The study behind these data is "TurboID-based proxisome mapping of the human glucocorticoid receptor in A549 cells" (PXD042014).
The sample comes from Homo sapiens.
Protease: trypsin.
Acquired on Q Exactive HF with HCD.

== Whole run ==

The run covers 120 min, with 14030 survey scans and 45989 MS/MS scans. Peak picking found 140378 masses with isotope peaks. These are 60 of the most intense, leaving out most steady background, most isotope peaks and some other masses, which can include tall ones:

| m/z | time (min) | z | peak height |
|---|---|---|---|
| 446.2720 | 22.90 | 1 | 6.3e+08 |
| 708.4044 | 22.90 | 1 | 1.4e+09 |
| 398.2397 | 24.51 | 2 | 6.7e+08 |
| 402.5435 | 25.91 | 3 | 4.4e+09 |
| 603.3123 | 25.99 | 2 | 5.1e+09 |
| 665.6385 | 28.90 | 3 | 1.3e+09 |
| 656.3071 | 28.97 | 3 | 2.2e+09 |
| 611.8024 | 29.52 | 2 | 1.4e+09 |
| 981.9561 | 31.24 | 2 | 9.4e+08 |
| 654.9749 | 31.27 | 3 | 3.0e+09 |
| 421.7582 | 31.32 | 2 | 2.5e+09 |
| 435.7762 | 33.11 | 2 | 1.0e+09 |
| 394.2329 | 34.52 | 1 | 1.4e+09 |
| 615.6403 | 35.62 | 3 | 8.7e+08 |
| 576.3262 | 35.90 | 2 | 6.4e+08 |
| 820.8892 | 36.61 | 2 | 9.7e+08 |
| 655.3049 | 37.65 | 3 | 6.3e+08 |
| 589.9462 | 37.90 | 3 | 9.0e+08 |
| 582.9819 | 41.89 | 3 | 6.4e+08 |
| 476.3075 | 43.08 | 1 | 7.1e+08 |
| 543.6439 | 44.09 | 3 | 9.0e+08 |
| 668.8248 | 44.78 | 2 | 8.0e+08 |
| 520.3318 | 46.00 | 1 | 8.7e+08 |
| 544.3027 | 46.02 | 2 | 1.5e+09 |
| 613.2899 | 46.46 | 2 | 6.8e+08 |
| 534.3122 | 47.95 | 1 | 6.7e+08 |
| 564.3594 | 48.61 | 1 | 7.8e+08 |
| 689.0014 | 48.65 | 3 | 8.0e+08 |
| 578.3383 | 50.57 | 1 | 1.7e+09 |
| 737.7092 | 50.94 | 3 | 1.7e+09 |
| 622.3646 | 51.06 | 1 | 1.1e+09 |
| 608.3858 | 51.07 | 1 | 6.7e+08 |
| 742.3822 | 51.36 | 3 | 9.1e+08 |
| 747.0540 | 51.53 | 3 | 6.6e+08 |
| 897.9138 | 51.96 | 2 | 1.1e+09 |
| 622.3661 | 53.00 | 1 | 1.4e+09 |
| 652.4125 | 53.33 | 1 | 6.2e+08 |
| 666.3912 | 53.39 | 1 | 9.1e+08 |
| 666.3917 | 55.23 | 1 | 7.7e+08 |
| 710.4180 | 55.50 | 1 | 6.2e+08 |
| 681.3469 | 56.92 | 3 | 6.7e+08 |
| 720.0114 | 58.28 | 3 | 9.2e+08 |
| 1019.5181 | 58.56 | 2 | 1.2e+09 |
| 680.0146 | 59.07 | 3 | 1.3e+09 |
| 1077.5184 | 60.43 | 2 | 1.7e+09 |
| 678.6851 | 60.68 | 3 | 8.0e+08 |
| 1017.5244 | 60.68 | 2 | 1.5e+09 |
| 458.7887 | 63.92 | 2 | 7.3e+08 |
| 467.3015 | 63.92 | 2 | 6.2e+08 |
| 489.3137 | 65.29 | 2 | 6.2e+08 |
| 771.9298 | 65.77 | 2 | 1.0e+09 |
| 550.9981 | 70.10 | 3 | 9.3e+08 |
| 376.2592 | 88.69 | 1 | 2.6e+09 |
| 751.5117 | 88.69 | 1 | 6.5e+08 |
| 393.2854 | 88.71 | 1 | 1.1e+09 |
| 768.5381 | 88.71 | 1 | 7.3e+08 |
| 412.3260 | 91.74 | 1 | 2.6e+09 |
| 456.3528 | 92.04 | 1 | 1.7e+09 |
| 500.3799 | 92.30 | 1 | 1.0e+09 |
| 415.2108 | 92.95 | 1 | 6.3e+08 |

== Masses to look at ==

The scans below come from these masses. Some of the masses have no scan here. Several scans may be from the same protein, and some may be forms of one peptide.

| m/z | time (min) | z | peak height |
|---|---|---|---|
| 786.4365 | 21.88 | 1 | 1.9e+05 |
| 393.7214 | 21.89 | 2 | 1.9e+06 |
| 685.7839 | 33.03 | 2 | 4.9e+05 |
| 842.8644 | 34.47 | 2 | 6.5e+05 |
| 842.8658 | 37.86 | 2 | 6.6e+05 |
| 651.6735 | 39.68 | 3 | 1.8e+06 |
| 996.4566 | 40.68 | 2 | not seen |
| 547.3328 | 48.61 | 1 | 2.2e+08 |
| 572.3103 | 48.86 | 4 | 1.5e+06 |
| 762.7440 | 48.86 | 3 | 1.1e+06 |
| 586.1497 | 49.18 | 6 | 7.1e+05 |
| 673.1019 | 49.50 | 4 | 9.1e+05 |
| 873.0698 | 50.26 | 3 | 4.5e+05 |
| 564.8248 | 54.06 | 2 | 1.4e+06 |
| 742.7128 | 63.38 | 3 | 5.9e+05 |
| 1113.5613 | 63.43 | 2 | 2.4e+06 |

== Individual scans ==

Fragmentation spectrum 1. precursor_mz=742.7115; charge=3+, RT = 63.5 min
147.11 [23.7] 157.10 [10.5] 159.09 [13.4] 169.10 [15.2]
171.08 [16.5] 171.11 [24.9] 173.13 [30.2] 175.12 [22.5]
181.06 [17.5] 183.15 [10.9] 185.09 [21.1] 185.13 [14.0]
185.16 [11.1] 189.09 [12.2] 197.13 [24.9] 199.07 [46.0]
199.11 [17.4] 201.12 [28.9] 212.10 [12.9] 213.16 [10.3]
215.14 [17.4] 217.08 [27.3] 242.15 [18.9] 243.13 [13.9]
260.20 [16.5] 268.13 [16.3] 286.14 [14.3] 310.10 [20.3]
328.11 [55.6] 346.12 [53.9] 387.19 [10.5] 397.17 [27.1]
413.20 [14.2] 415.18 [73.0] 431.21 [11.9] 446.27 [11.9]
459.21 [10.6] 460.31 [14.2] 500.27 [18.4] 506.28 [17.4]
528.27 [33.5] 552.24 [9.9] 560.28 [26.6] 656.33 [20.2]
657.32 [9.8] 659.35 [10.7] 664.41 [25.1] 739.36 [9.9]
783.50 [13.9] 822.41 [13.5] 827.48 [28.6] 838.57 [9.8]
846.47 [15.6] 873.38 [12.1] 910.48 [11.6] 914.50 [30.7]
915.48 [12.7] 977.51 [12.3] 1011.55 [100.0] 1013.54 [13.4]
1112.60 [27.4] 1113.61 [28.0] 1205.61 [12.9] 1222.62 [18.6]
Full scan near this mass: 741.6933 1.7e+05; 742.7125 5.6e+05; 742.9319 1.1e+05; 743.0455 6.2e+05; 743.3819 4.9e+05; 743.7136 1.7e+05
Proposed peptides:
1. ESEIPTSEIQTPSYGFSLLK, 99%
Explained peaks:
147.11 [23.7](y1) 157.10 [10.5](?) 159.09 [13.4](?) 169.10 [15.2](?)
171.08 [16.5](?) 171.11 [24.9](?) 173.13 [30.2](?) 175.12 [22.5](?)
181.06 [17.5](?) 183.15 [10.9](?) 185.09 [21.1](?) 185.13 [14.0](?)
185.16 [11.1](?) 189.09 [12.2](a2) 197.13 [24.9](?) 199.07 [46.0](b2-18)
199.11 [17.4](?) 201.12 [28.9](?) 212.10 [12.9](?) 213.16 [10.3](?)
215.14 [17.4](?) 217.08 [27.3](b2) 242.15 [18.9](?) 243.13 [13.9](?)
260.20 [16.5](y2) 268.13 [16.3](int. PTS-18) 286.14 [14.3](int. PTS) 310.10 [20.3](?)
328.11 [55.6](b3-18) 346.12 [53.9](b3) 387.19 [10.5](?) 397.17 [27.1](?)
413.20 [14.2](?) 415.18 [73.0](int. PTSE) 431.21 [11.9](a4) 446.27 [11.9](?)
459.21 [10.6](b4) 460.31 [14.2](y4) 500.27 [18.4](?) 506.28 [17.4](y9^2)
528.27 [33.5](int. PTSEI) 552.24 [9.9](int. PSYGF) 560.28 [26.6](?) 656.33 [20.2](int. PTSEIQ)
657.32 [9.8](b6) 659.35 [10.7](?) 664.41 [25.1](y6) 739.36 [9.9](?)
783.50 [13.9](?) 822.41 [13.5](?) 827.48 [28.6](y7) 838.57 [9.8](?)
846.47 [15.6](?) 873.38 [12.1](b8) 910.48 [11.6](?) 914.50 [30.7](y8)
915.48 [12.7](?) 977.51 [12.3](?) 1011.55 [100.0](y9) 1013.54 [13.4](?)
1112.60 [27.4](y10) 1113.61 [28.0](y10 13C) 1205.61 [12.9](?) 1222.62 [18.6](?)

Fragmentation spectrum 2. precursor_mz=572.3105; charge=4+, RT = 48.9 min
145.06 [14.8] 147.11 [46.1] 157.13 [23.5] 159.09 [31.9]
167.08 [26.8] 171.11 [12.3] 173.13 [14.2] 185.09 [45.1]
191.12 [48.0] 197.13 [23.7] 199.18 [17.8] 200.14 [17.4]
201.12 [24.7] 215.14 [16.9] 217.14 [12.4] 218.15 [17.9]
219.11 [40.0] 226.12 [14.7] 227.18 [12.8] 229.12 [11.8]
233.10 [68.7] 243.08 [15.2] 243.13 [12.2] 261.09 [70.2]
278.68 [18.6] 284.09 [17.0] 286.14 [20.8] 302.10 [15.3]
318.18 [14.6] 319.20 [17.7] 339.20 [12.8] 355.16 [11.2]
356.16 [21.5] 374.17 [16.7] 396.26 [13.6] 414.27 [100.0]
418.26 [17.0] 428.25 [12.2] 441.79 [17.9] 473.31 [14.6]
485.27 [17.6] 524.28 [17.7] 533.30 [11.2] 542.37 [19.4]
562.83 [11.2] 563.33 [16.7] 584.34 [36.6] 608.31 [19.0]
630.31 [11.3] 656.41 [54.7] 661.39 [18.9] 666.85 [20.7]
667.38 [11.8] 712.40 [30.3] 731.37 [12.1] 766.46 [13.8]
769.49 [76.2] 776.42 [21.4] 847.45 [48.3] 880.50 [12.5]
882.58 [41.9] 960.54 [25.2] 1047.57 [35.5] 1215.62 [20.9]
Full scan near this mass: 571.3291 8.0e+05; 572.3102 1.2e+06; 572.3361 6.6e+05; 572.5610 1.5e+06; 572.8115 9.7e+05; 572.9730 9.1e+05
Proposed peptides:
1. AKLDGVQLEGDLSLADKDVTAK, 99%
Explained peaks:
145.06 [14.8](?) 147.11 [46.1](y1) 157.13 [23.5](?) 159.09 [31.9](?)
167.08 [26.8](?) 171.11 [12.3](?) 173.13 [14.2](?) 185.09 [45.1](?)
191.12 [48.0](?) 197.13 [23.7](?) 199.18 [17.8](?) 200.14 [17.4](b2)
201.12 [24.7](y2-17) 215.14 [16.9](?) 217.14 [12.4](?) 218.15 [17.9](y2)
219.11 [40.0](?) 226.12 [14.7](?) 227.18 [12.8](?) 229.12 [11.8](?)
233.10 [68.7](?) 243.08 [15.2](?) 243.13 [12.2](?) 261.09 [70.2](?)
278.68 [18.6](?) 284.09 [17.0](int. EGD-18) 286.14 [20.8](int. LDG) 302.10 [15.3](int. EGD)
318.18 [14.6](?) 319.20 [17.7](y3) 339.20 [12.8](?) 355.16 [11.2](?)
356.16 [21.5](?) 374.17 [16.7](?) 396.26 [13.6](?) 414.27 [100.0](?)
418.26 [17.0](y4) 428.25 [12.2](b4) 441.79 [17.9](?) 473.31 [14.6](?)
485.27 [17.6](b5) 524.28 [17.7](y10^2) 533.30 [11.2](y5) 542.37 [19.4](?)
562.83 [11.2](?) 563.33 [16.7](?) 584.34 [36.6](b6) 608.31 [19.0](?)
630.31 [11.3](?) 656.41 [54.7](?) 661.39 [18.9](y6) 666.85 [20.7](y13^2)
667.38 [11.8](?) 712.40 [30.3](b7) 731.37 [12.1](y14^2) 766.46 [13.8](?)
769.49 [76.2](?) 776.42 [21.4](y7) 847.45 [48.3](y8) 880.50 [12.5](?)
882.58 [41.9](?) 960.54 [25.2](y9) 1047.57 [35.5](y10) 1215.62 [20.9](?)

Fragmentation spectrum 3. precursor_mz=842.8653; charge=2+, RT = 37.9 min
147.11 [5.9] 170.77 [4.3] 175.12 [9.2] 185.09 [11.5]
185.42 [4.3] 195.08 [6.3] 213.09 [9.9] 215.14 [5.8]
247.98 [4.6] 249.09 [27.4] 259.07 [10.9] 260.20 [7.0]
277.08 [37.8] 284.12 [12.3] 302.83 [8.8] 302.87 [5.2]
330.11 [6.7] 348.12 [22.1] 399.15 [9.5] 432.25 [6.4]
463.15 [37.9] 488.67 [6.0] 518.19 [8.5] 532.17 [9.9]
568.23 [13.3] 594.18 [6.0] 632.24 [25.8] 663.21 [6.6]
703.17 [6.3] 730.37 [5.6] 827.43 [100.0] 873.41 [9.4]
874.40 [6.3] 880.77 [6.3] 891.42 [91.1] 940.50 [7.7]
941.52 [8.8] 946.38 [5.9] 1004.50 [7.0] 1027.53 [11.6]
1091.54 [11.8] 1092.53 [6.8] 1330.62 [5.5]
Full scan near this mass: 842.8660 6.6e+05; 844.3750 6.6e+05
Proposed peptides:
1. M[Oxidation]EADMSIPSM[Oxidation]QGDLK, 99%
Explained peaks:
147.11 [5.9](y1) 170.77 [4.3](?) 175.12 [9.2](?) 185.09 [11.5](int. PS)
185.42 [4.3](?) 195.08 [6.3](?) 213.09 [9.9](b2-64) 215.14 [5.8](?)
247.98 [4.6](?) 249.09 [27.4](a2) 259.07 [10.9](b2-18) 260.20 [7.0](y2)
277.08 [37.8](b2) 284.12 [12.3](b3-64) 302.83 [8.8](?) 302.87 [5.2](?)
330.11 [6.7](b3-18) 348.12 [22.1](b3) 399.15 [9.5](b4-64) 432.25 [6.4](y4)
463.15 [37.9](b4) 488.67 [6.0](?) 518.19 [8.5](?) 532.17 [9.9](?)
568.23 [13.3](?) 594.18 [6.0](b5) 632.24 [25.8](int. PSM[Oxidation]QGD) 663.21 [6.6](b6-18)
703.17 [6.3](?) 730.37 [5.6](y7-64) 827.43 [100.0](y8-64) 873.41 [9.4](y8-18)
874.40 [6.3](y8-17) 880.77 [6.3](?) 891.42 [91.1](y8) 940.50 [7.7](?)
941.52 [8.8](?) 946.38 [5.9](?) 1004.50 [7.0](y9) 1027.53 [11.6](?)
1091.54 [11.8](y10) 1092.53 [6.8](?) 1330.62 [5.5](?)

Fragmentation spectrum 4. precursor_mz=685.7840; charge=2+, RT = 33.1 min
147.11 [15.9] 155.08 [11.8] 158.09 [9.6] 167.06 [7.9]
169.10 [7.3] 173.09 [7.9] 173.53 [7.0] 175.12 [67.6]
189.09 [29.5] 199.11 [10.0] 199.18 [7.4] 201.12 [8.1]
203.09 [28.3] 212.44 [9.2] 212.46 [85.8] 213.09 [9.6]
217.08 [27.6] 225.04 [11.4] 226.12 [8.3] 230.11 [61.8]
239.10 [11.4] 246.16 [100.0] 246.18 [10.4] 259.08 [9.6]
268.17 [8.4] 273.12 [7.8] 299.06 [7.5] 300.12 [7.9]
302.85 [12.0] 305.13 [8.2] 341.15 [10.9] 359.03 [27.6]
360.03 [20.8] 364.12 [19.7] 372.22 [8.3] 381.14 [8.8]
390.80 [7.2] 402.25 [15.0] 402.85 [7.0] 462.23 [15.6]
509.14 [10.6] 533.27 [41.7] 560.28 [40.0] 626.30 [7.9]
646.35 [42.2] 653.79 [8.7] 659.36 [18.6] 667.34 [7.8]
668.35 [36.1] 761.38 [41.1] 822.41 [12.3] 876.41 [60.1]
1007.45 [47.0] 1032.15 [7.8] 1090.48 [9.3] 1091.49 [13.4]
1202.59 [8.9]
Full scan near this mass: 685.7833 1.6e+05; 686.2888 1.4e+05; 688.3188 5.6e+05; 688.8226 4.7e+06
Proposed peptides:
1. SEM[Oxidation]MDDLATDAR, 99%
Explained peaks:
147.11 [15.9](?) 155.08 [11.8](int. AT-18) 158.09 [9.6](y1-17) 167.06 [7.9](?)
169.10 [7.3](?) 173.09 [7.9](int. AT) 173.53 [7.0](?) 175.12 [67.6](y1)
189.09 [29.5](a2) 199.11 [10.0](?) 199.18 [7.4](?) 201.12 [8.1](?)
203.09 [28.3](?) 212.44 [9.2](?) 212.46 [85.8](?) 213.09 [9.6](?)
217.08 [27.6](b2) 225.04 [11.4](?) 226.12 [8.3](?) 230.11 [61.8](?)
239.10 [11.4](?) 246.16 [100.0](y2) 246.18 [10.4](?) 259.08 [9.6](?)
268.17 [8.4](?) 273.12 [7.8](?) 299.06 [7.5](?) 300.12 [7.9](b3-64)
302.85 [12.0](?) 305.13 [8.2](?) 341.15 [10.9](?) 359.03 [27.6](?)
360.03 [20.8](?) 364.12 [19.7](b3) 372.22 [8.3](?) 381.14 [8.8](?)
390.80 [7.2](?) 402.25 [15.0](?) 402.85 [7.0](?) 462.23 [15.6](y4)
509.14 [10.6](int. M[Oxidation]MDD) 533.27 [41.7](y5) 560.28 [40.0](?) 626.30 [7.9](?)
646.35 [42.2](y6) 653.79 [8.7](precursor-64^2) 659.36 [18.6](?) 667.34 [7.8](?)
668.35 [36.1](?) 761.38 [41.1](y7) 822.41 [12.3](?) 876.41 [60.1](y8)
1007.45 [47.0](y9) 1032.15 [7.8](?) 1090.48 [9.3](y10-64) 1091.49 [13.4](?)
1202.59 [8.9](?)

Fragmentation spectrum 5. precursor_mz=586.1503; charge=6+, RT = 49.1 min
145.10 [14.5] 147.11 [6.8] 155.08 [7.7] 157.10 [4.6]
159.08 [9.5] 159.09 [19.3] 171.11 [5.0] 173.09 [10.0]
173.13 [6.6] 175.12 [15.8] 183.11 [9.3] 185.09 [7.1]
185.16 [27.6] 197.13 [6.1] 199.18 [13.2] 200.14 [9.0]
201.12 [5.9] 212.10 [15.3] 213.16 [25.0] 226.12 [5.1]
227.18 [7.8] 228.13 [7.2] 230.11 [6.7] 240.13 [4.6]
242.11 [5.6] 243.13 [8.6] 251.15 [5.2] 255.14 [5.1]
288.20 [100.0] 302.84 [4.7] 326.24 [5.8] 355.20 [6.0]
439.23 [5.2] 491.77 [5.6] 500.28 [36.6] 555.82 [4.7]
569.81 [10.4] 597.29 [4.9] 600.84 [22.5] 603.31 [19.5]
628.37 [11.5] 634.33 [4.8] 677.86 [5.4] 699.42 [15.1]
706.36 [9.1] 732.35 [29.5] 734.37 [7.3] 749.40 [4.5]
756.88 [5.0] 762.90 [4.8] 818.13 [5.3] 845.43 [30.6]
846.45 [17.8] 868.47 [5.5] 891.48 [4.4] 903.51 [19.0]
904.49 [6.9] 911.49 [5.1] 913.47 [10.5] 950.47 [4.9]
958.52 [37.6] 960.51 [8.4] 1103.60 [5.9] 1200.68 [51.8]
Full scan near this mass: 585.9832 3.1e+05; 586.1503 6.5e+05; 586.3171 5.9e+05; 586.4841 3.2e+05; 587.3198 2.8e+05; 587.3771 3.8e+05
Proposed peptides:
1. GGLGATASATGSEGVNLHRPQVHIPSLGFAKPDLR selected as M+1, 85%
Explained peaks:
145.10 [14.5](?) 147.11 [6.8](?) 155.08 [7.7](?) 157.10 [4.6](?)
159.08 [9.5](?) 159.09 [19.3](?) 171.11 [5.0](?) 173.09 [10.0](?)
173.13 [6.6](?) 175.12 [15.8](y1) 183.11 [9.3](?) 185.09 [7.1](?)
185.16 [27.6](?) 197.13 [6.1](?) 199.18 [13.2](?) 200.14 [9.0](a3)
201.12 [5.9](?) 212.10 [15.3](int. GAT-18) 213.16 [25.0](?) 226.12 [5.1](?)
227.18 [7.8](?) 228.13 [7.2](b3) 230.11 [6.7](int. GAT) 240.13 [4.6](?)
242.11 [5.6](?) 243.13 [8.6](?) 251.15 [5.2](?) 255.14 [5.1](?)
288.20 [100.0](y2) 302.84 [4.7](?) 326.24 [5.8](?) 355.20 [6.0](int. PSLG)
439.23 [5.2](b6-18) 491.77 [5.6](?) 500.28 [36.6](y4) 555.82 [4.7](?)
569.81 [10.4](?) 597.29 [4.9](b8-18) 600.84 [22.5](y11^2) 603.31 [19.5](?)
628.37 [11.5](y5) 634.33 [4.8](?) 677.86 [5.4](?) 699.42 [15.1](y6)
706.36 [9.1](?) 732.35 [29.5](?) 734.37 [7.3](?) 749.40 [4.5](?)
756.88 [5.0](?) 762.90 [4.8](?) 818.13 [5.3](?) 845.43 [30.6](?)
846.45 [17.8](?) 868.47 [5.5](?) 891.48 [4.4](?) 903.51 [19.0](y8)
904.49 [6.9](?) 911.49 [5.1](?) 913.47 [10.5](?) 950.47 [4.9](?)
958.52 [37.6](?) 960.51 [8.4](?) 1103.60 [5.9](?) 1200.68 [51.8](y11)

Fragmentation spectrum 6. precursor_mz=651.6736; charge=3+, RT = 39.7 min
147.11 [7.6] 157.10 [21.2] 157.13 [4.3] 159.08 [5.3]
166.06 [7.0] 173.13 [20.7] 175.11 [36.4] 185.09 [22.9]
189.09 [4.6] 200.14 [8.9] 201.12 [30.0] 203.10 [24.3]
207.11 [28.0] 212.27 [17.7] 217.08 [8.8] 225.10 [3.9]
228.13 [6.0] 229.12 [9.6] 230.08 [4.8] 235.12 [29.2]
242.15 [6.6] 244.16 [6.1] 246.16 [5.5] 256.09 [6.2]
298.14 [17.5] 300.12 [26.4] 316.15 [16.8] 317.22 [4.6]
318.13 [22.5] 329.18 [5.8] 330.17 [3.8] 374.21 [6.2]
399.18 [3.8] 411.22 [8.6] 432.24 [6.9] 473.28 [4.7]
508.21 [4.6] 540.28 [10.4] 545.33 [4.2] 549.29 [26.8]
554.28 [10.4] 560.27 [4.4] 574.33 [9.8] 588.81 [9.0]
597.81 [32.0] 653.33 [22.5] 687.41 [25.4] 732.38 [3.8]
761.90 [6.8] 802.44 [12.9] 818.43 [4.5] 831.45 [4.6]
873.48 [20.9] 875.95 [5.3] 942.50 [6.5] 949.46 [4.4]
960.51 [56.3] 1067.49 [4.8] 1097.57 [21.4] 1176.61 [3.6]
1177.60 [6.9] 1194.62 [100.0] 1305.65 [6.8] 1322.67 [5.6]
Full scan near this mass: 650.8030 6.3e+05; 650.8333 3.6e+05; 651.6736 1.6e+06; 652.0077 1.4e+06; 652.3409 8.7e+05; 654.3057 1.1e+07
Proposed peptides:
1. TTDLSIQPHSADLTVQAR, 99%
Explained peaks:
147.11 [7.6](?) 157.10 [21.2](?) 157.13 [4.3](?) 159.08 [5.3](int. SA)
166.06 [7.0](?) 173.13 [20.7](int. LS-28) 175.11 [36.4](a2) 185.09 [22.9](b2-18)
189.09 [4.6](int. TD-28) 200.14 [8.9](int. VQ-28) 201.12 [30.0](int. LS) 203.10 [24.3](b2)
207.11 [28.0](?) 212.27 [17.7](?) 217.08 [8.8](int. TD) 225.10 [3.9](int. HS)
228.13 [6.0](int. VQ) 229.12 [9.6](int. DL) 230.08 [4.8](?) 235.12 [29.2](int. PH)
242.15 [6.6](int. IQ) 244.16 [6.1](?) 246.16 [5.5](y2) 256.09 [6.2](?)
298.14 [17.5](int. DLS-18) 300.12 [26.4](b3-18) 316.15 [16.8](int. DLS) 317.22 [4.6](?)
318.13 [22.5](b3) 329.18 [5.8](int. SIQ) 330.17 [3.8](int. TDL) 374.21 [6.2](y3)
399.18 [3.8](?) 411.22 [8.6](?) 432.24 [6.9](?) 473.28 [4.7](y4)
508.21 [4.6](int. PHSAD) 540.28 [10.4](y10-18^2) 545.33 [4.2](?) 549.29 [26.8](y10^2)
554.28 [10.4](?) 560.27 [4.4](?) 574.33 [9.8](y5) 588.81 [9.0](y11-18^2)
597.81 [32.0](y11^2) 653.33 [22.5](y12-17^2) 687.41 [25.4](y6) 732.38 [3.8](?)
761.90 [6.8](y14^2) 802.44 [12.9](y7) 818.43 [4.5](?) 831.45 [4.6](?)
873.48 [20.9](y8) 875.95 [5.3](?) 942.50 [6.5](y9-18) 949.46 [4.4](?)
960.51 [56.3](y9) 1067.49 [4.8](?) 1097.57 [21.4](y10) 1176.61 [3.6](y11-18)
1177.60 [6.9](y11-17) 1194.62 [100.0](y11) 1305.65 [6.8](y12-17) 1322.67 [5.6](?)

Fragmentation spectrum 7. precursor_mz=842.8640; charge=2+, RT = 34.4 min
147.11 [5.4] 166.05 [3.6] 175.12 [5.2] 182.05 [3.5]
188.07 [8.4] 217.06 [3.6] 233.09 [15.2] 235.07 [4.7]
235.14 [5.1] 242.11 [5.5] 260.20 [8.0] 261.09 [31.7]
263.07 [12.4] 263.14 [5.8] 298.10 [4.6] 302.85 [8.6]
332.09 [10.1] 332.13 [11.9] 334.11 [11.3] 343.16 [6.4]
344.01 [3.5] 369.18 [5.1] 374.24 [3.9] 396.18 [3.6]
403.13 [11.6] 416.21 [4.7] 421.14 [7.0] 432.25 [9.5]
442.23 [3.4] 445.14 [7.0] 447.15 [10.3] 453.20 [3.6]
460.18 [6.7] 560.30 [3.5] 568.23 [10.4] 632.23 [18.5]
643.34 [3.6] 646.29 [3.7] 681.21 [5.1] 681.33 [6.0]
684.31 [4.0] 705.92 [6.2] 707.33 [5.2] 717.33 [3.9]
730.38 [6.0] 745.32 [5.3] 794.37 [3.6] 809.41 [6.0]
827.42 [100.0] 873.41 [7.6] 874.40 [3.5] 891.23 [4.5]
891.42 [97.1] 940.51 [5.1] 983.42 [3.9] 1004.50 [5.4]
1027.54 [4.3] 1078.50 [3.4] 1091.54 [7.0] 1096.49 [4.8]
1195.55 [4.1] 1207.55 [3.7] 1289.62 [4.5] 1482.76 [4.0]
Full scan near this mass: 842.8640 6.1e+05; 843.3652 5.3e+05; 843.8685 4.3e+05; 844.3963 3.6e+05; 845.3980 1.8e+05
The same precursor as scan 3, but 4 min earlier. A modification may sit on another residue here, which would move the fragments between the two sites. The peaks in common include scan 3's y1, y2, y4, y8 and y10.
Proposed peptides:
1. MEADM[Oxidation]SIPSM[Oxidation]QGDLK, 99%
Explained peaks:
147.11 [5.4](y1) 166.05 [3.6](?) 175.12 [5.2](?) 182.05 [3.5](?)
188.07 [8.4](?) 217.06 [3.6](?) 233.09 [15.2](a2) 235.07 [4.7](?)
235.14 [5.1](?) 242.11 [5.5](?) 260.20 [8.0](y2) 261.09 [31.7](b2)
263.07 [12.4](?) 263.14 [5.8](?) 298.10 [4.6](?) 302.85 [8.6](?)
332.09 [10.1](?) 332.13 [11.9](b3) 334.11 [11.3](int. ADM[Oxidation]) 343.16 [6.4](?)
344.01 [3.5](?) 369.18 [5.1](?) 374.24 [3.9](?) 396.18 [3.6](?)
403.13 [11.6](?) 416.21 [4.7](?) 421.14 [7.0](int. ADM[Oxidation]S) 432.25 [9.5](y4)
442.23 [3.4](?) 445.14 [7.0](?) 447.15 [10.3](b4) 453.20 [3.6](?)
460.18 [6.7](int. PSM[Oxidation]Q) 560.30 [3.5](y5) 568.23 [10.4](?) 632.23 [18.5](int. PSM[Oxidation]QGD)
643.34 [3.6](y6-64) 646.29 [3.7](?) 681.21 [5.1](?) 681.33 [6.0](?)
684.31 [4.0](?) 705.92 [6.2](?) 707.33 [5.2](?) 717.33 [3.9](?)
730.38 [6.0](y7-64) 745.32 [5.3](?) 794.37 [3.6](y7) 809.41 [6.0](?)
827.42 [100.0](y8-64) 873.41 [7.6](y8-18) 874.40 [3.5](y8-17) 891.23 [4.5](?)
891.42 [97.1](y8) 940.51 [5.1](y9-64) 983.42 [3.9](?) 1004.50 [5.4](?)
1027.54 [4.3](y10-64) 1078.50 [3.4](?) 1091.54 [7.0](y10) 1096.49 [4.8](?)
1195.55 [4.1](?) 1207.55 [3.7](?) 1289.62 [4.5](?) 1482.76 [4.0](?)

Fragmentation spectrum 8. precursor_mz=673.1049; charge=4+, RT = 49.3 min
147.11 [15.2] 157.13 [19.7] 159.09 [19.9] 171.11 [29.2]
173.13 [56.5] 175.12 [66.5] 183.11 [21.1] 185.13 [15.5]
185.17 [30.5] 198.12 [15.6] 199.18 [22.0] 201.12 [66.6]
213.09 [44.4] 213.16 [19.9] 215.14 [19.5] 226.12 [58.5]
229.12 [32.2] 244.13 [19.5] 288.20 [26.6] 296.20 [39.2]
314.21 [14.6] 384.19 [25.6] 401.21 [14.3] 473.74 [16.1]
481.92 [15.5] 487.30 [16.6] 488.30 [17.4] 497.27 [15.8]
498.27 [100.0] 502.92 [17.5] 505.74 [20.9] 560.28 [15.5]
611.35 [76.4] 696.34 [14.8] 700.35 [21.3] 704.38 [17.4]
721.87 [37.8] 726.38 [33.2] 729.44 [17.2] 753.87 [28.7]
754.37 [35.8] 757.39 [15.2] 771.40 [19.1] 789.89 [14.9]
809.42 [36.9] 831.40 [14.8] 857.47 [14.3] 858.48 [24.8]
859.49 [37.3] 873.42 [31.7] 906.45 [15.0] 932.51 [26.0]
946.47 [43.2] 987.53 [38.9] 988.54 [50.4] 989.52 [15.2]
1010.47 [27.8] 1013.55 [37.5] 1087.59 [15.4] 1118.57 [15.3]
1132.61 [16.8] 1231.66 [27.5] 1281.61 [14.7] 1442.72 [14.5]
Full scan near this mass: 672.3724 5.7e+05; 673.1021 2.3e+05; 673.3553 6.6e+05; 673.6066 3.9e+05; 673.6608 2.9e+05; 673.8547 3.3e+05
Proposed peptides:
1. LSLVLDKDEVAPQSAIHM[Oxidation]DLPPER, 99%
Explained peaks:
147.11 [15.2](?) 157.13 [19.7](?) 159.09 [19.9](?) 171.11 [29.2](?)
173.13 [56.5](a2) 175.12 [66.5](y1) 183.11 [21.1](b2-18) 185.13 [15.5](?)
185.17 [30.5](?) 198.12 [15.6](?) 199.18 [22.0](?) 201.12 [66.6](b2)
213.09 [44.4](?) 213.16 [19.9](?) 215.14 [19.5](?) 226.12 [58.5](?)
229.12 [32.2](?) 244.13 [19.5](?) 288.20 [26.6](?) 296.20 [39.2](b3-18)
314.21 [14.6](b3) 384.19 [25.6](y3-17) 401.21 [14.3](y3) 473.74 [16.1](y8-64^2)
481.92 [15.5](?) 487.30 [16.6](?) 488.30 [17.4](?) 497.27 [15.8](int. PQSAI)
498.27 [100.0](y4) 502.92 [17.5](y13^3) 505.74 [20.9](y8^2) 560.28 [15.5](?)
611.35 [76.4](y5) 696.34 [14.8](y12-18^2) 700.35 [21.3](?) 704.38 [17.4](?)
721.87 [37.8](y13-64^2) 726.38 [33.2](y6) 729.44 [17.2](?) 753.87 [28.7](y13^2)
754.37 [35.8](y13^2 13C) 757.39 [15.2](?) 771.40 [19.1](?) 789.89 [14.9](?)
809.42 [36.9](y7-64) 831.40 [14.8](?) 857.47 [14.3](?) 858.48 [24.8](?)
859.49 [37.3](?) 873.42 [31.7](y7) 906.45 [15.0](?) 932.51 [26.0](?)
946.47 [43.2](y8-64) 987.53 [38.9](?) 988.54 [50.4](?) 989.52 [15.2](?)
1010.47 [27.8](y8) 1013.55 [37.5](b9) 1087.59 [15.4](?) 1118.57 [15.3](?)
1132.61 [16.8](?) 1231.66 [27.5](?) 1281.61 [14.7](?) 1442.72 [14.5](?)

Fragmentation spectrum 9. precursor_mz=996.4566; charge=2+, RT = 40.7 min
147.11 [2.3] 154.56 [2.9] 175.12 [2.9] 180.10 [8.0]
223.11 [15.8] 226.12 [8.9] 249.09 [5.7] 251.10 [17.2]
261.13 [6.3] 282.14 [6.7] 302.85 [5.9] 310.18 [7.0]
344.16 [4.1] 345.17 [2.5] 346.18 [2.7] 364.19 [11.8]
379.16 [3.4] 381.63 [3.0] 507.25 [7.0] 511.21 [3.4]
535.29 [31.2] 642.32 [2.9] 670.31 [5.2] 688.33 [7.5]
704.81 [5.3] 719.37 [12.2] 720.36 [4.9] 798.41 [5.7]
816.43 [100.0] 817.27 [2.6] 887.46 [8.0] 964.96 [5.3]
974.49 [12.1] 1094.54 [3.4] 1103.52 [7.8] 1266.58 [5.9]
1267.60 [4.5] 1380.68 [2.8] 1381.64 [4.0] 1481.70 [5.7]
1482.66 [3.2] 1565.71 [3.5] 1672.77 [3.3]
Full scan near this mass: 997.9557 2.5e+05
Proposed peptides:
1. SYLM[Oxidation]TNYESAPPSPQYK, 99%
Explained peaks:
147.11 [2.3](y1) 154.56 [2.9](?) 175.12 [2.9](?) 180.10 [8.0](?)
223.11 [15.8](a2) 226.12 [8.9](int. PQ) 249.09 [5.7](int. M[Oxidation]T) 251.10 [17.2](b2)
261.13 [6.3](int. LM[Oxidation]) 282.14 [6.7](int. PPS) 302.85 [5.9](?) 310.18 [7.0](y2)
344.16 [4.1](?) 345.17 [2.5](?) 346.18 [2.7](b3-18) 364.19 [11.8](b3)
379.16 [3.4](int. TNY) 381.63 [3.0](?) 507.25 [7.0](int. PPSPQ) 511.21 [3.4](b4)
535.29 [31.2](y4) 642.32 [2.9](?) 670.31 [5.2](int. PPSPQY) 688.33 [7.5](?)
704.81 [5.3](?) 719.37 [12.2](y6) 720.36 [4.9](?) 798.41 [5.7](y7-18)
816.43 [100.0](y7) 817.27 [2.6](?) 887.46 [8.0](y8) 964.96 [5.3](?)
974.49 [12.1](y9) 1094.54 [3.4](?) 1103.52 [7.8](y10) 1266.58 [5.9](y11)
1267.60 [4.5](?) 1380.68 [2.8](?) 1381.64 [4.0](?) 1481.70 [5.7](y13)
1482.66 [3.2](?) 1565.71 [3.5](?) 1672.77 [3.3](?)

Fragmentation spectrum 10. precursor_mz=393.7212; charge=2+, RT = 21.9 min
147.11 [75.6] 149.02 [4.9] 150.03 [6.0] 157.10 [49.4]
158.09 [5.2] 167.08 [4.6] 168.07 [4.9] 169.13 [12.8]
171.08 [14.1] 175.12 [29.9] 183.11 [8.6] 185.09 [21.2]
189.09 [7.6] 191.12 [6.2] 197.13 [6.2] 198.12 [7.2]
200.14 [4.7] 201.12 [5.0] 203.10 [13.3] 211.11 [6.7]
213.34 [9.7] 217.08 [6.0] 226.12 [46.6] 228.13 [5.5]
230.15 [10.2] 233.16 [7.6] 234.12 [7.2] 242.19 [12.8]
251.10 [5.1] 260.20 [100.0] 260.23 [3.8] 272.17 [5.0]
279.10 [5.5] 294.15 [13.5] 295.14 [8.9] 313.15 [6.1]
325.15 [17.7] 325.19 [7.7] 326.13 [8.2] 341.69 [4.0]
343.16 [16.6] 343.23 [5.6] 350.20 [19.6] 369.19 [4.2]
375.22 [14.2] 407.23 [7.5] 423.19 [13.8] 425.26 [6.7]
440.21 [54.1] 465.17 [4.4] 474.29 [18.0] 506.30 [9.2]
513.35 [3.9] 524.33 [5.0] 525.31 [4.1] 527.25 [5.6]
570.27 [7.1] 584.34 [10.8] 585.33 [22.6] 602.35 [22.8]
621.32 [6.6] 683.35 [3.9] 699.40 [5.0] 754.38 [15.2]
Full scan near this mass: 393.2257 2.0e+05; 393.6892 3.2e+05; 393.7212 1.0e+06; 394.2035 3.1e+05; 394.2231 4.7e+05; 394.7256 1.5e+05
Proposed peptides:
1. SPQVDIK, 99%
Explained peaks:
147.11 [75.6](y1) 149.02 [4.9](?) 150.03 [6.0](?) 157.10 [49.4](a2)
158.09 [5.2](?) 167.08 [4.6](b2-18) 168.07 [4.9](?) 169.13 [12.8](?)
171.08 [14.1](?) 175.12 [29.9](?) 183.11 [8.6](?) 185.09 [21.2](b2)
189.09 [7.6](?) 191.12 [6.2](?) 197.13 [6.2](?) 198.12 [7.2](int. PQ-28)
200.14 [4.7](int. QV-28) 201.12 [5.0](?) 203.10 [13.3](?) 211.11 [6.7](?)
213.34 [9.7](?) 217.08 [6.0](?) 226.12 [46.6](int. PQ) 228.13 [5.5](int. QV)
230.15 [10.2](?) 233.16 [7.6](?) 234.12 [7.2](?) 242.19 [12.8](y2-18)
251.10 [5.1](?) 260.20 [100.0](y2) 260.23 [3.8](?) 272.17 [5.0](?)
279.10 [5.5](?) 294.15 [13.5](?) 295.14 [8.9](b3-18) 313.15 [6.1](b3)
325.15 [17.7](?) 325.19 [7.7](int. PQV) 326.13 [8.2](?) 341.69 [4.0](y6-17^2)
343.16 [16.6](int. QVD) 343.23 [5.6](?) 350.20 [19.6](y6^2) 369.19 [4.2](?)
375.22 [14.2](y3) 407.23 [7.5](?) 423.19 [13.8](?) 425.26 [6.7](?)
440.21 [54.1](int. PQVD) 465.17 [4.4](?) 474.29 [18.0](y4) 506.30 [9.2](?)
513.35 [3.9](?) 524.33 [5.0](?) 525.31 [4.1](?) 527.25 [5.6](b5)
570.27 [7.1](?) 584.34 [10.8](y5-18) 585.33 [22.6](y5-17) 602.35 [22.8](y5)
621.32 [6.6](?) 683.35 [3.9](?) 699.40 [5.0](y6) 754.38 [15.2](?)

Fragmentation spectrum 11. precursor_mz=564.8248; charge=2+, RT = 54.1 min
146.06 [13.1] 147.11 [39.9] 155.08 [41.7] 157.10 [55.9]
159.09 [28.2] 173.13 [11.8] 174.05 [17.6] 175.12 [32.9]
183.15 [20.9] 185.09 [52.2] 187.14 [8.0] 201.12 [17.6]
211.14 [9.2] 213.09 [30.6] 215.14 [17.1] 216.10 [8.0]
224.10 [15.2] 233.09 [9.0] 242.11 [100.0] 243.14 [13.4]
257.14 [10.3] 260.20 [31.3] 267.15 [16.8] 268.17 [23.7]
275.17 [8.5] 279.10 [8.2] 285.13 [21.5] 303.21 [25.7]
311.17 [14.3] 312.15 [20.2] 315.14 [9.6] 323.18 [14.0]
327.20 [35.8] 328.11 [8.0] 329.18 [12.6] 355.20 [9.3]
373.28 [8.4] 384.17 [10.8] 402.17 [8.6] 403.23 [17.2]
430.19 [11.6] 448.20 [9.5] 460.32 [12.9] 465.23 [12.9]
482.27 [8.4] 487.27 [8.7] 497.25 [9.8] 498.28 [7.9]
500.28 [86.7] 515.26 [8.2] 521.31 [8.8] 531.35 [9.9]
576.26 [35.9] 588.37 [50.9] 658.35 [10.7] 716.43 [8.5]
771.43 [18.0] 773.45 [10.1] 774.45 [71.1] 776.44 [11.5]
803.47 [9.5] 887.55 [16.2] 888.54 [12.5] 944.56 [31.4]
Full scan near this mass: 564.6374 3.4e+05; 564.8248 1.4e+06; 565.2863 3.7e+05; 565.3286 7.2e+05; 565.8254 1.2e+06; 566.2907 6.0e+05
Proposed peptides:
1. SPGLWGASILK, 99%
Explained peaks:
146.06 [13.1](?) 147.11 [39.9](y1) 155.08 [41.7](int. PG) 157.10 [55.9](a2)
159.09 [28.2](imm(W)) 173.13 [11.8](int. SI-28) 174.05 [17.6](?) 175.12 [32.9](?)
183.15 [20.9](?) 185.09 [52.2](b2) 187.14 [8.0](?) 201.12 [17.6](int. SI)
211.14 [9.2](?) 213.09 [30.6](?) 215.14 [17.1](?) 216.10 [8.0](int. GAS)
224.10 [15.2](b3-18) 233.09 [9.0](?) 242.11 [100.0](b3) 243.14 [13.4](?)
257.14 [10.3](?) 260.20 [31.3](y2) 267.15 [16.8](?) 268.17 [23.7](int. PGL)
275.17 [8.5](?) 279.10 [8.2](?) 285.13 [21.5](?) 303.21 [25.7](?)
311.17 [14.3](?) 312.15 [20.2](?) 315.14 [9.6](int. WGA) 323.18 [14.0](?)
327.20 [35.8](a4) 328.11 [8.0](?) 329.18 [12.6](int. GASI) 355.20 [9.3](b4)
373.28 [8.4](y3) 384.17 [10.8](?) 402.17 [8.6](int. WGAS) 403.23 [17.2](?)
430.19 [11.6](?) 448.20 [9.5](?) 460.32 [12.9](y4) 465.23 [12.9](?)
482.27 [8.4](?) 487.27 [8.7](?) 497.25 [9.8](?) 498.28 [7.9](?)
500.28 [86.7](?) 515.26 [8.2](?) 521.31 [8.8](y10^2) 531.35 [9.9](y5)
576.26 [35.9](?) 588.37 [50.9](y6) 658.35 [10.7](?) 716.43 [8.5](?)
771.43 [18.0](?) 773.45 [10.1](?) 774.45 [71.1](y7) 776.44 [11.5](?)
803.47 [9.5](?) 887.55 [16.2](?) 888.54 [12.5](?) 944.56 [31.4](y9)

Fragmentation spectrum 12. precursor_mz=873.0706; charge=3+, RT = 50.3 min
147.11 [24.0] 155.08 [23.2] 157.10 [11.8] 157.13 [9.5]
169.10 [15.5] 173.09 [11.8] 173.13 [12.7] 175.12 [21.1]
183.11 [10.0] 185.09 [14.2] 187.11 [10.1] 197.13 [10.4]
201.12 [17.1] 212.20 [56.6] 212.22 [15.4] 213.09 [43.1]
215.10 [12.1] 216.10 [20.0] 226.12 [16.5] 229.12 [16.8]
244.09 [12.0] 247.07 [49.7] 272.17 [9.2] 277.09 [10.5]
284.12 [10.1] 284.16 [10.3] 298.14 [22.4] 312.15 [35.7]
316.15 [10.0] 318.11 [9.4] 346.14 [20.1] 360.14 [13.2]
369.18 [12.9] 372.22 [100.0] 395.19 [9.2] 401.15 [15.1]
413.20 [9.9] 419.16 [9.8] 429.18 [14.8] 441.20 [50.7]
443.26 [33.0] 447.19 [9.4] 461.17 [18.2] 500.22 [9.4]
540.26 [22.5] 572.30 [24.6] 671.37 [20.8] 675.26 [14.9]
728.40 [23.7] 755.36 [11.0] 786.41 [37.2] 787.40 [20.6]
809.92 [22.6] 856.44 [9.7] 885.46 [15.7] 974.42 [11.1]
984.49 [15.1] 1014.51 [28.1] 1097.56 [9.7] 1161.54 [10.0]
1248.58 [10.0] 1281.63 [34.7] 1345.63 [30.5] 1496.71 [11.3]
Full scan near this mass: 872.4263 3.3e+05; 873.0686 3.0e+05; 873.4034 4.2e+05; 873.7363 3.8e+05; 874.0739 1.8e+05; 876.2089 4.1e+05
Proposed peptides:
1. MDVTAPDVEVSQPSM[Oxidation]EVDVEAPGAK, 99%
Explained peaks:
147.11 [24.0](y1) 155.08 [23.2](?) 157.10 [11.8](?) 157.13 [9.5](?)
169.10 [15.5](?) 173.09 [11.8](?) 173.13 [12.7](?) 175.12 [21.1](?)
183.11 [10.0](?) 185.09 [14.2](?) 187.11 [10.1](?) 197.13 [10.4](?)
201.12 [17.1](y2-17) 212.20 [56.6](?) 212.22 [15.4](?) 213.09 [43.1](?)
215.10 [12.1](?) 216.10 [20.0](?) 226.12 [16.5](int. APG) 229.12 [16.8](?)
244.09 [12.0](?) 247.07 [49.7](b2) 272.17 [9.2](?) 277.09 [10.5](?)
284.12 [10.1](int. APD) 284.16 [10.3](?) 298.14 [22.4](int. EAP) 312.15 [35.7](int. PDV)
316.15 [10.0](int. DVT) 318.11 [9.4](?) 346.14 [20.1](b3) 360.14 [13.2](?)
369.18 [12.9](?) 372.22 [100.0](y4) 395.19 [9.2](?) 401.15 [15.1](?)
413.20 [9.9](?) 419.16 [9.8](?) 429.18 [14.8](b4-18) 441.20 [50.7](int. PDVE)
443.26 [33.0](y5) 447.19 [9.4](b4) 461.17 [18.2](int. PSM[Oxidation]E) 500.22 [9.4](b5-18)
540.26 [22.5](int. PDVEV) 572.30 [24.6](y6) 671.37 [20.8](y7) 675.26 [14.9](?)
728.40 [23.7](?) 755.36 [11.0](?) 786.41 [37.2](y8) 787.40 [20.6](?)
809.92 [22.6](?) 856.44 [9.7](?) 885.46 [15.7](y9) 974.42 [11.1](?)
984.49 [15.1](?) 1014.51 [28.1](y10) 1097.56 [9.7](?) 1161.54 [10.0](y11)
1248.58 [10.0](y12) 1281.63 [34.7](y13-64) 1345.63 [30.5](y13) 1496.71 [11.3](y15-64)

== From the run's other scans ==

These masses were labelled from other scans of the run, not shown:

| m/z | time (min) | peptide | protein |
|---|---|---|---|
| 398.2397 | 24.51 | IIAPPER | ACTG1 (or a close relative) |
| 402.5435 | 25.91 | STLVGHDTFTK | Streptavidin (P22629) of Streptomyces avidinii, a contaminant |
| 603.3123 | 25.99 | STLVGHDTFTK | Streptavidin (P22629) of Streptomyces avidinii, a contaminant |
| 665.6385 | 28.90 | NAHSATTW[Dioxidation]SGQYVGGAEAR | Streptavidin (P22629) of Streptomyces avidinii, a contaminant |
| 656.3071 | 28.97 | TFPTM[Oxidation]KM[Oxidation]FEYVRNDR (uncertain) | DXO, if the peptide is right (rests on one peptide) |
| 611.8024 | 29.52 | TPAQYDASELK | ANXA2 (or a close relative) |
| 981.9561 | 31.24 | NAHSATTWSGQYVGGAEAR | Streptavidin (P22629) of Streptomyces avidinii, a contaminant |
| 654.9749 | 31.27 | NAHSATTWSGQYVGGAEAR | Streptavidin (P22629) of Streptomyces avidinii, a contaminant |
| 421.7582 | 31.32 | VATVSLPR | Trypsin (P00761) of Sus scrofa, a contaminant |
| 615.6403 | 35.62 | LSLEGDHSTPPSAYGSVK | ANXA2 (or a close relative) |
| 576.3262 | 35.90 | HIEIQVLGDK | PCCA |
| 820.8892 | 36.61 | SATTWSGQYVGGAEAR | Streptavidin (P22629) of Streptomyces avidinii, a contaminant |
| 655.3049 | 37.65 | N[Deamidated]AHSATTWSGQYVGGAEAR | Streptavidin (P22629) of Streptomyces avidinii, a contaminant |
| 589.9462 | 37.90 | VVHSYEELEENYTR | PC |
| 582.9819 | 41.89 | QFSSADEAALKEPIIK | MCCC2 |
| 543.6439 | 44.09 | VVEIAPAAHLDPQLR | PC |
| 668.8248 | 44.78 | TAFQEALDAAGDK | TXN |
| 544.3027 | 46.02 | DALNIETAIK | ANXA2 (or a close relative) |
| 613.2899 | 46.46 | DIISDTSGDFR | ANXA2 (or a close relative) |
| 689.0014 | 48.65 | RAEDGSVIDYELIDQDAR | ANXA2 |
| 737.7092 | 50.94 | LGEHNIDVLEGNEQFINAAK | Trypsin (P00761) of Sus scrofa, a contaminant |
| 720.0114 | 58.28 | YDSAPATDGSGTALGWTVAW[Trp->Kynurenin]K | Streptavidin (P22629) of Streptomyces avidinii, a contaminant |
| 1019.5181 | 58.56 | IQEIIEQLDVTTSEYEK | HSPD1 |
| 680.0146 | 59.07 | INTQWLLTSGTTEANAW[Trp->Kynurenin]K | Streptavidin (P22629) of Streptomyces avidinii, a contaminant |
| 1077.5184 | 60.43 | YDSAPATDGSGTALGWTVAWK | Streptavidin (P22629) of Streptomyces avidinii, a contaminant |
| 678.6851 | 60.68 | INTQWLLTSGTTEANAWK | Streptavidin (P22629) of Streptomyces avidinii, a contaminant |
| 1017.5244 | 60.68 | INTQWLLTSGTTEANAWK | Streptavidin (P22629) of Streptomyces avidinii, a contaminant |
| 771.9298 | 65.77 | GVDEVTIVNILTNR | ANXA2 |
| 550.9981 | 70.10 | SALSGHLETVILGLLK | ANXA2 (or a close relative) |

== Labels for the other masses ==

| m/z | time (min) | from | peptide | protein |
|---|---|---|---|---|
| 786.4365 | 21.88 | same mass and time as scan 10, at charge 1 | SPQVDIK | AHNAK2 |
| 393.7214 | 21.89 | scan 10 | SPQVDIK | AHNAK2 |
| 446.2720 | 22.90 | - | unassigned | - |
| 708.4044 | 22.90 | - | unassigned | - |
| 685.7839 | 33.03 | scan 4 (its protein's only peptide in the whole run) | SEM[Oxidation]MDDLATDAR | GFER (rests on one peptide) |
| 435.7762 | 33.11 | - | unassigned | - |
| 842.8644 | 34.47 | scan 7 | MEADM[Oxidation]SIPSM[Oxidation]QGDLK | AHNAK2 |
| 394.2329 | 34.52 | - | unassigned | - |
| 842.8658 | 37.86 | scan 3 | M[Oxidation]EADMSIPSM[Oxidation]QGDLK | AHNAK2 |
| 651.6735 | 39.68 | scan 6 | TTDLSIQPHSADLTVQAR | AHNAK2 |
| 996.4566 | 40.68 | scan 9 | SYLM[Oxidation]TNYESAPPSPQYK | GGCT |
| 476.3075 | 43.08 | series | likely a PEG-type polymer or detergent, one of a series with steps of C2H4O | - |
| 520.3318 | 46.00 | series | likely a PEG-type polymer or detergent, one of a series with steps of C2H4O | - |
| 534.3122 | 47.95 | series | likely a PEG-type polymer or detergent, one of a series with steps of C2H4O | - |
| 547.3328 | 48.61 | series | likely a PEG-type polymer or detergent, one of a series with steps of C2H4O | - |
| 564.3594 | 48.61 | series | likely a PEG-type polymer or detergent, one of a series with steps of C2H4O | - |
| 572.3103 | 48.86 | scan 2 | AKLDGVQLEGDLSLADKDVTAK | AHNAK2 |
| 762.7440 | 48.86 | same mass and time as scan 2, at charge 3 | AKLDGVQLEGDLSLADKDVTAK | AHNAK2 |
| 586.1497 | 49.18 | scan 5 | GGLGATASATGSEGVNLHRPQVHIPSLGFAKPDLR selected as M+1 | AHNAK2 |
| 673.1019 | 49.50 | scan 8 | LSLVLDKDEVAPQSAIHM[Oxidation]DLPPER | AHNAK2 |
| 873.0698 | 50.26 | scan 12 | MDVTAPDVEVSQPSM[Oxidation]EVDVEAPGAK | AHNAK2 |
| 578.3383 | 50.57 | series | likely a PEG-type polymer or detergent, one of a series with steps of C2H4O | - |
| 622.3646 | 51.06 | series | likely a PEG-type polymer or detergent, one of a series with steps of C2H4O | - |
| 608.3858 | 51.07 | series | likely a PEG-type polymer or detergent, one of a series with steps of C2H4O | - |
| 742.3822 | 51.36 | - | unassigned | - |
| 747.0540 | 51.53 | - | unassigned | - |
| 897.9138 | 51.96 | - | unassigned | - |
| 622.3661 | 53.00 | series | likely a PEG-type polymer or detergent, one of a series with steps of C2H4O | - |
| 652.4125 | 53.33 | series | likely a PEG-type polymer or detergent, one of a series with steps of C2H4O | - |
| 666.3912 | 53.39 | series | likely a PEG-type polymer or detergent, one of a series with steps of C2H4O | - |
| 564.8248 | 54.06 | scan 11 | SPGLWGASILK | AHNAK2 |
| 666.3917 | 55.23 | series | likely a PEG-type polymer or detergent, one of a series with steps of C2H4O | - |
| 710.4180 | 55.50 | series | likely a PEG-type polymer or detergent, one of a series with steps of C2H4O | - |
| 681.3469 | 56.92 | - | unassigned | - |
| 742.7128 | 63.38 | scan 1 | ESEIPTSEIQTPSYGFSLLK | AHNAK2 |
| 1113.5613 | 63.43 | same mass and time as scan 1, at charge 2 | ESEIPTSEIQTPSYGFSLLK | AHNAK2 |
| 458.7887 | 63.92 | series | likely a PEG-type polymer or detergent, one of a series with steps of C2H4O | - |
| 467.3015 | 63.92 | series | likely a PEG-type polymer or detergent, one of a series with steps of C2H4O | - |
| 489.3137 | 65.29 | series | likely a PEG-type polymer or detergent, one of a series with steps of C2H4O | - |
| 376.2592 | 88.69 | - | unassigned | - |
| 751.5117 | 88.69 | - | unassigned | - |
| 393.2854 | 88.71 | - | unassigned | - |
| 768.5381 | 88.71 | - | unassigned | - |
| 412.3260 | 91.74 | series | likely a PEG-type polymer or detergent, one of a series with steps of C2H4O | - |
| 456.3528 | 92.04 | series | likely a PEG-type polymer or detergent, one of a series with steps of C2H4O | - |
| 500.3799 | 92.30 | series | likely a PEG-type polymer or detergent, one of a series with steps of C2H4O | - |
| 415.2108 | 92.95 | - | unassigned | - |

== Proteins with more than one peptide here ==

- Scans 1, 2, 3, 5, 6, 7, 8, 10, 11 and 12: 9 peptides of Protein AHNAK2 (AHNAK2, Q8IVF2). These scans cover residues 3260-3284, 3408-3414, 3848-3865, 4108-4129, 4493-4507, 4986-5009, 5071-5105, 5428-5438 and 5503-5522 of its 5795 residues.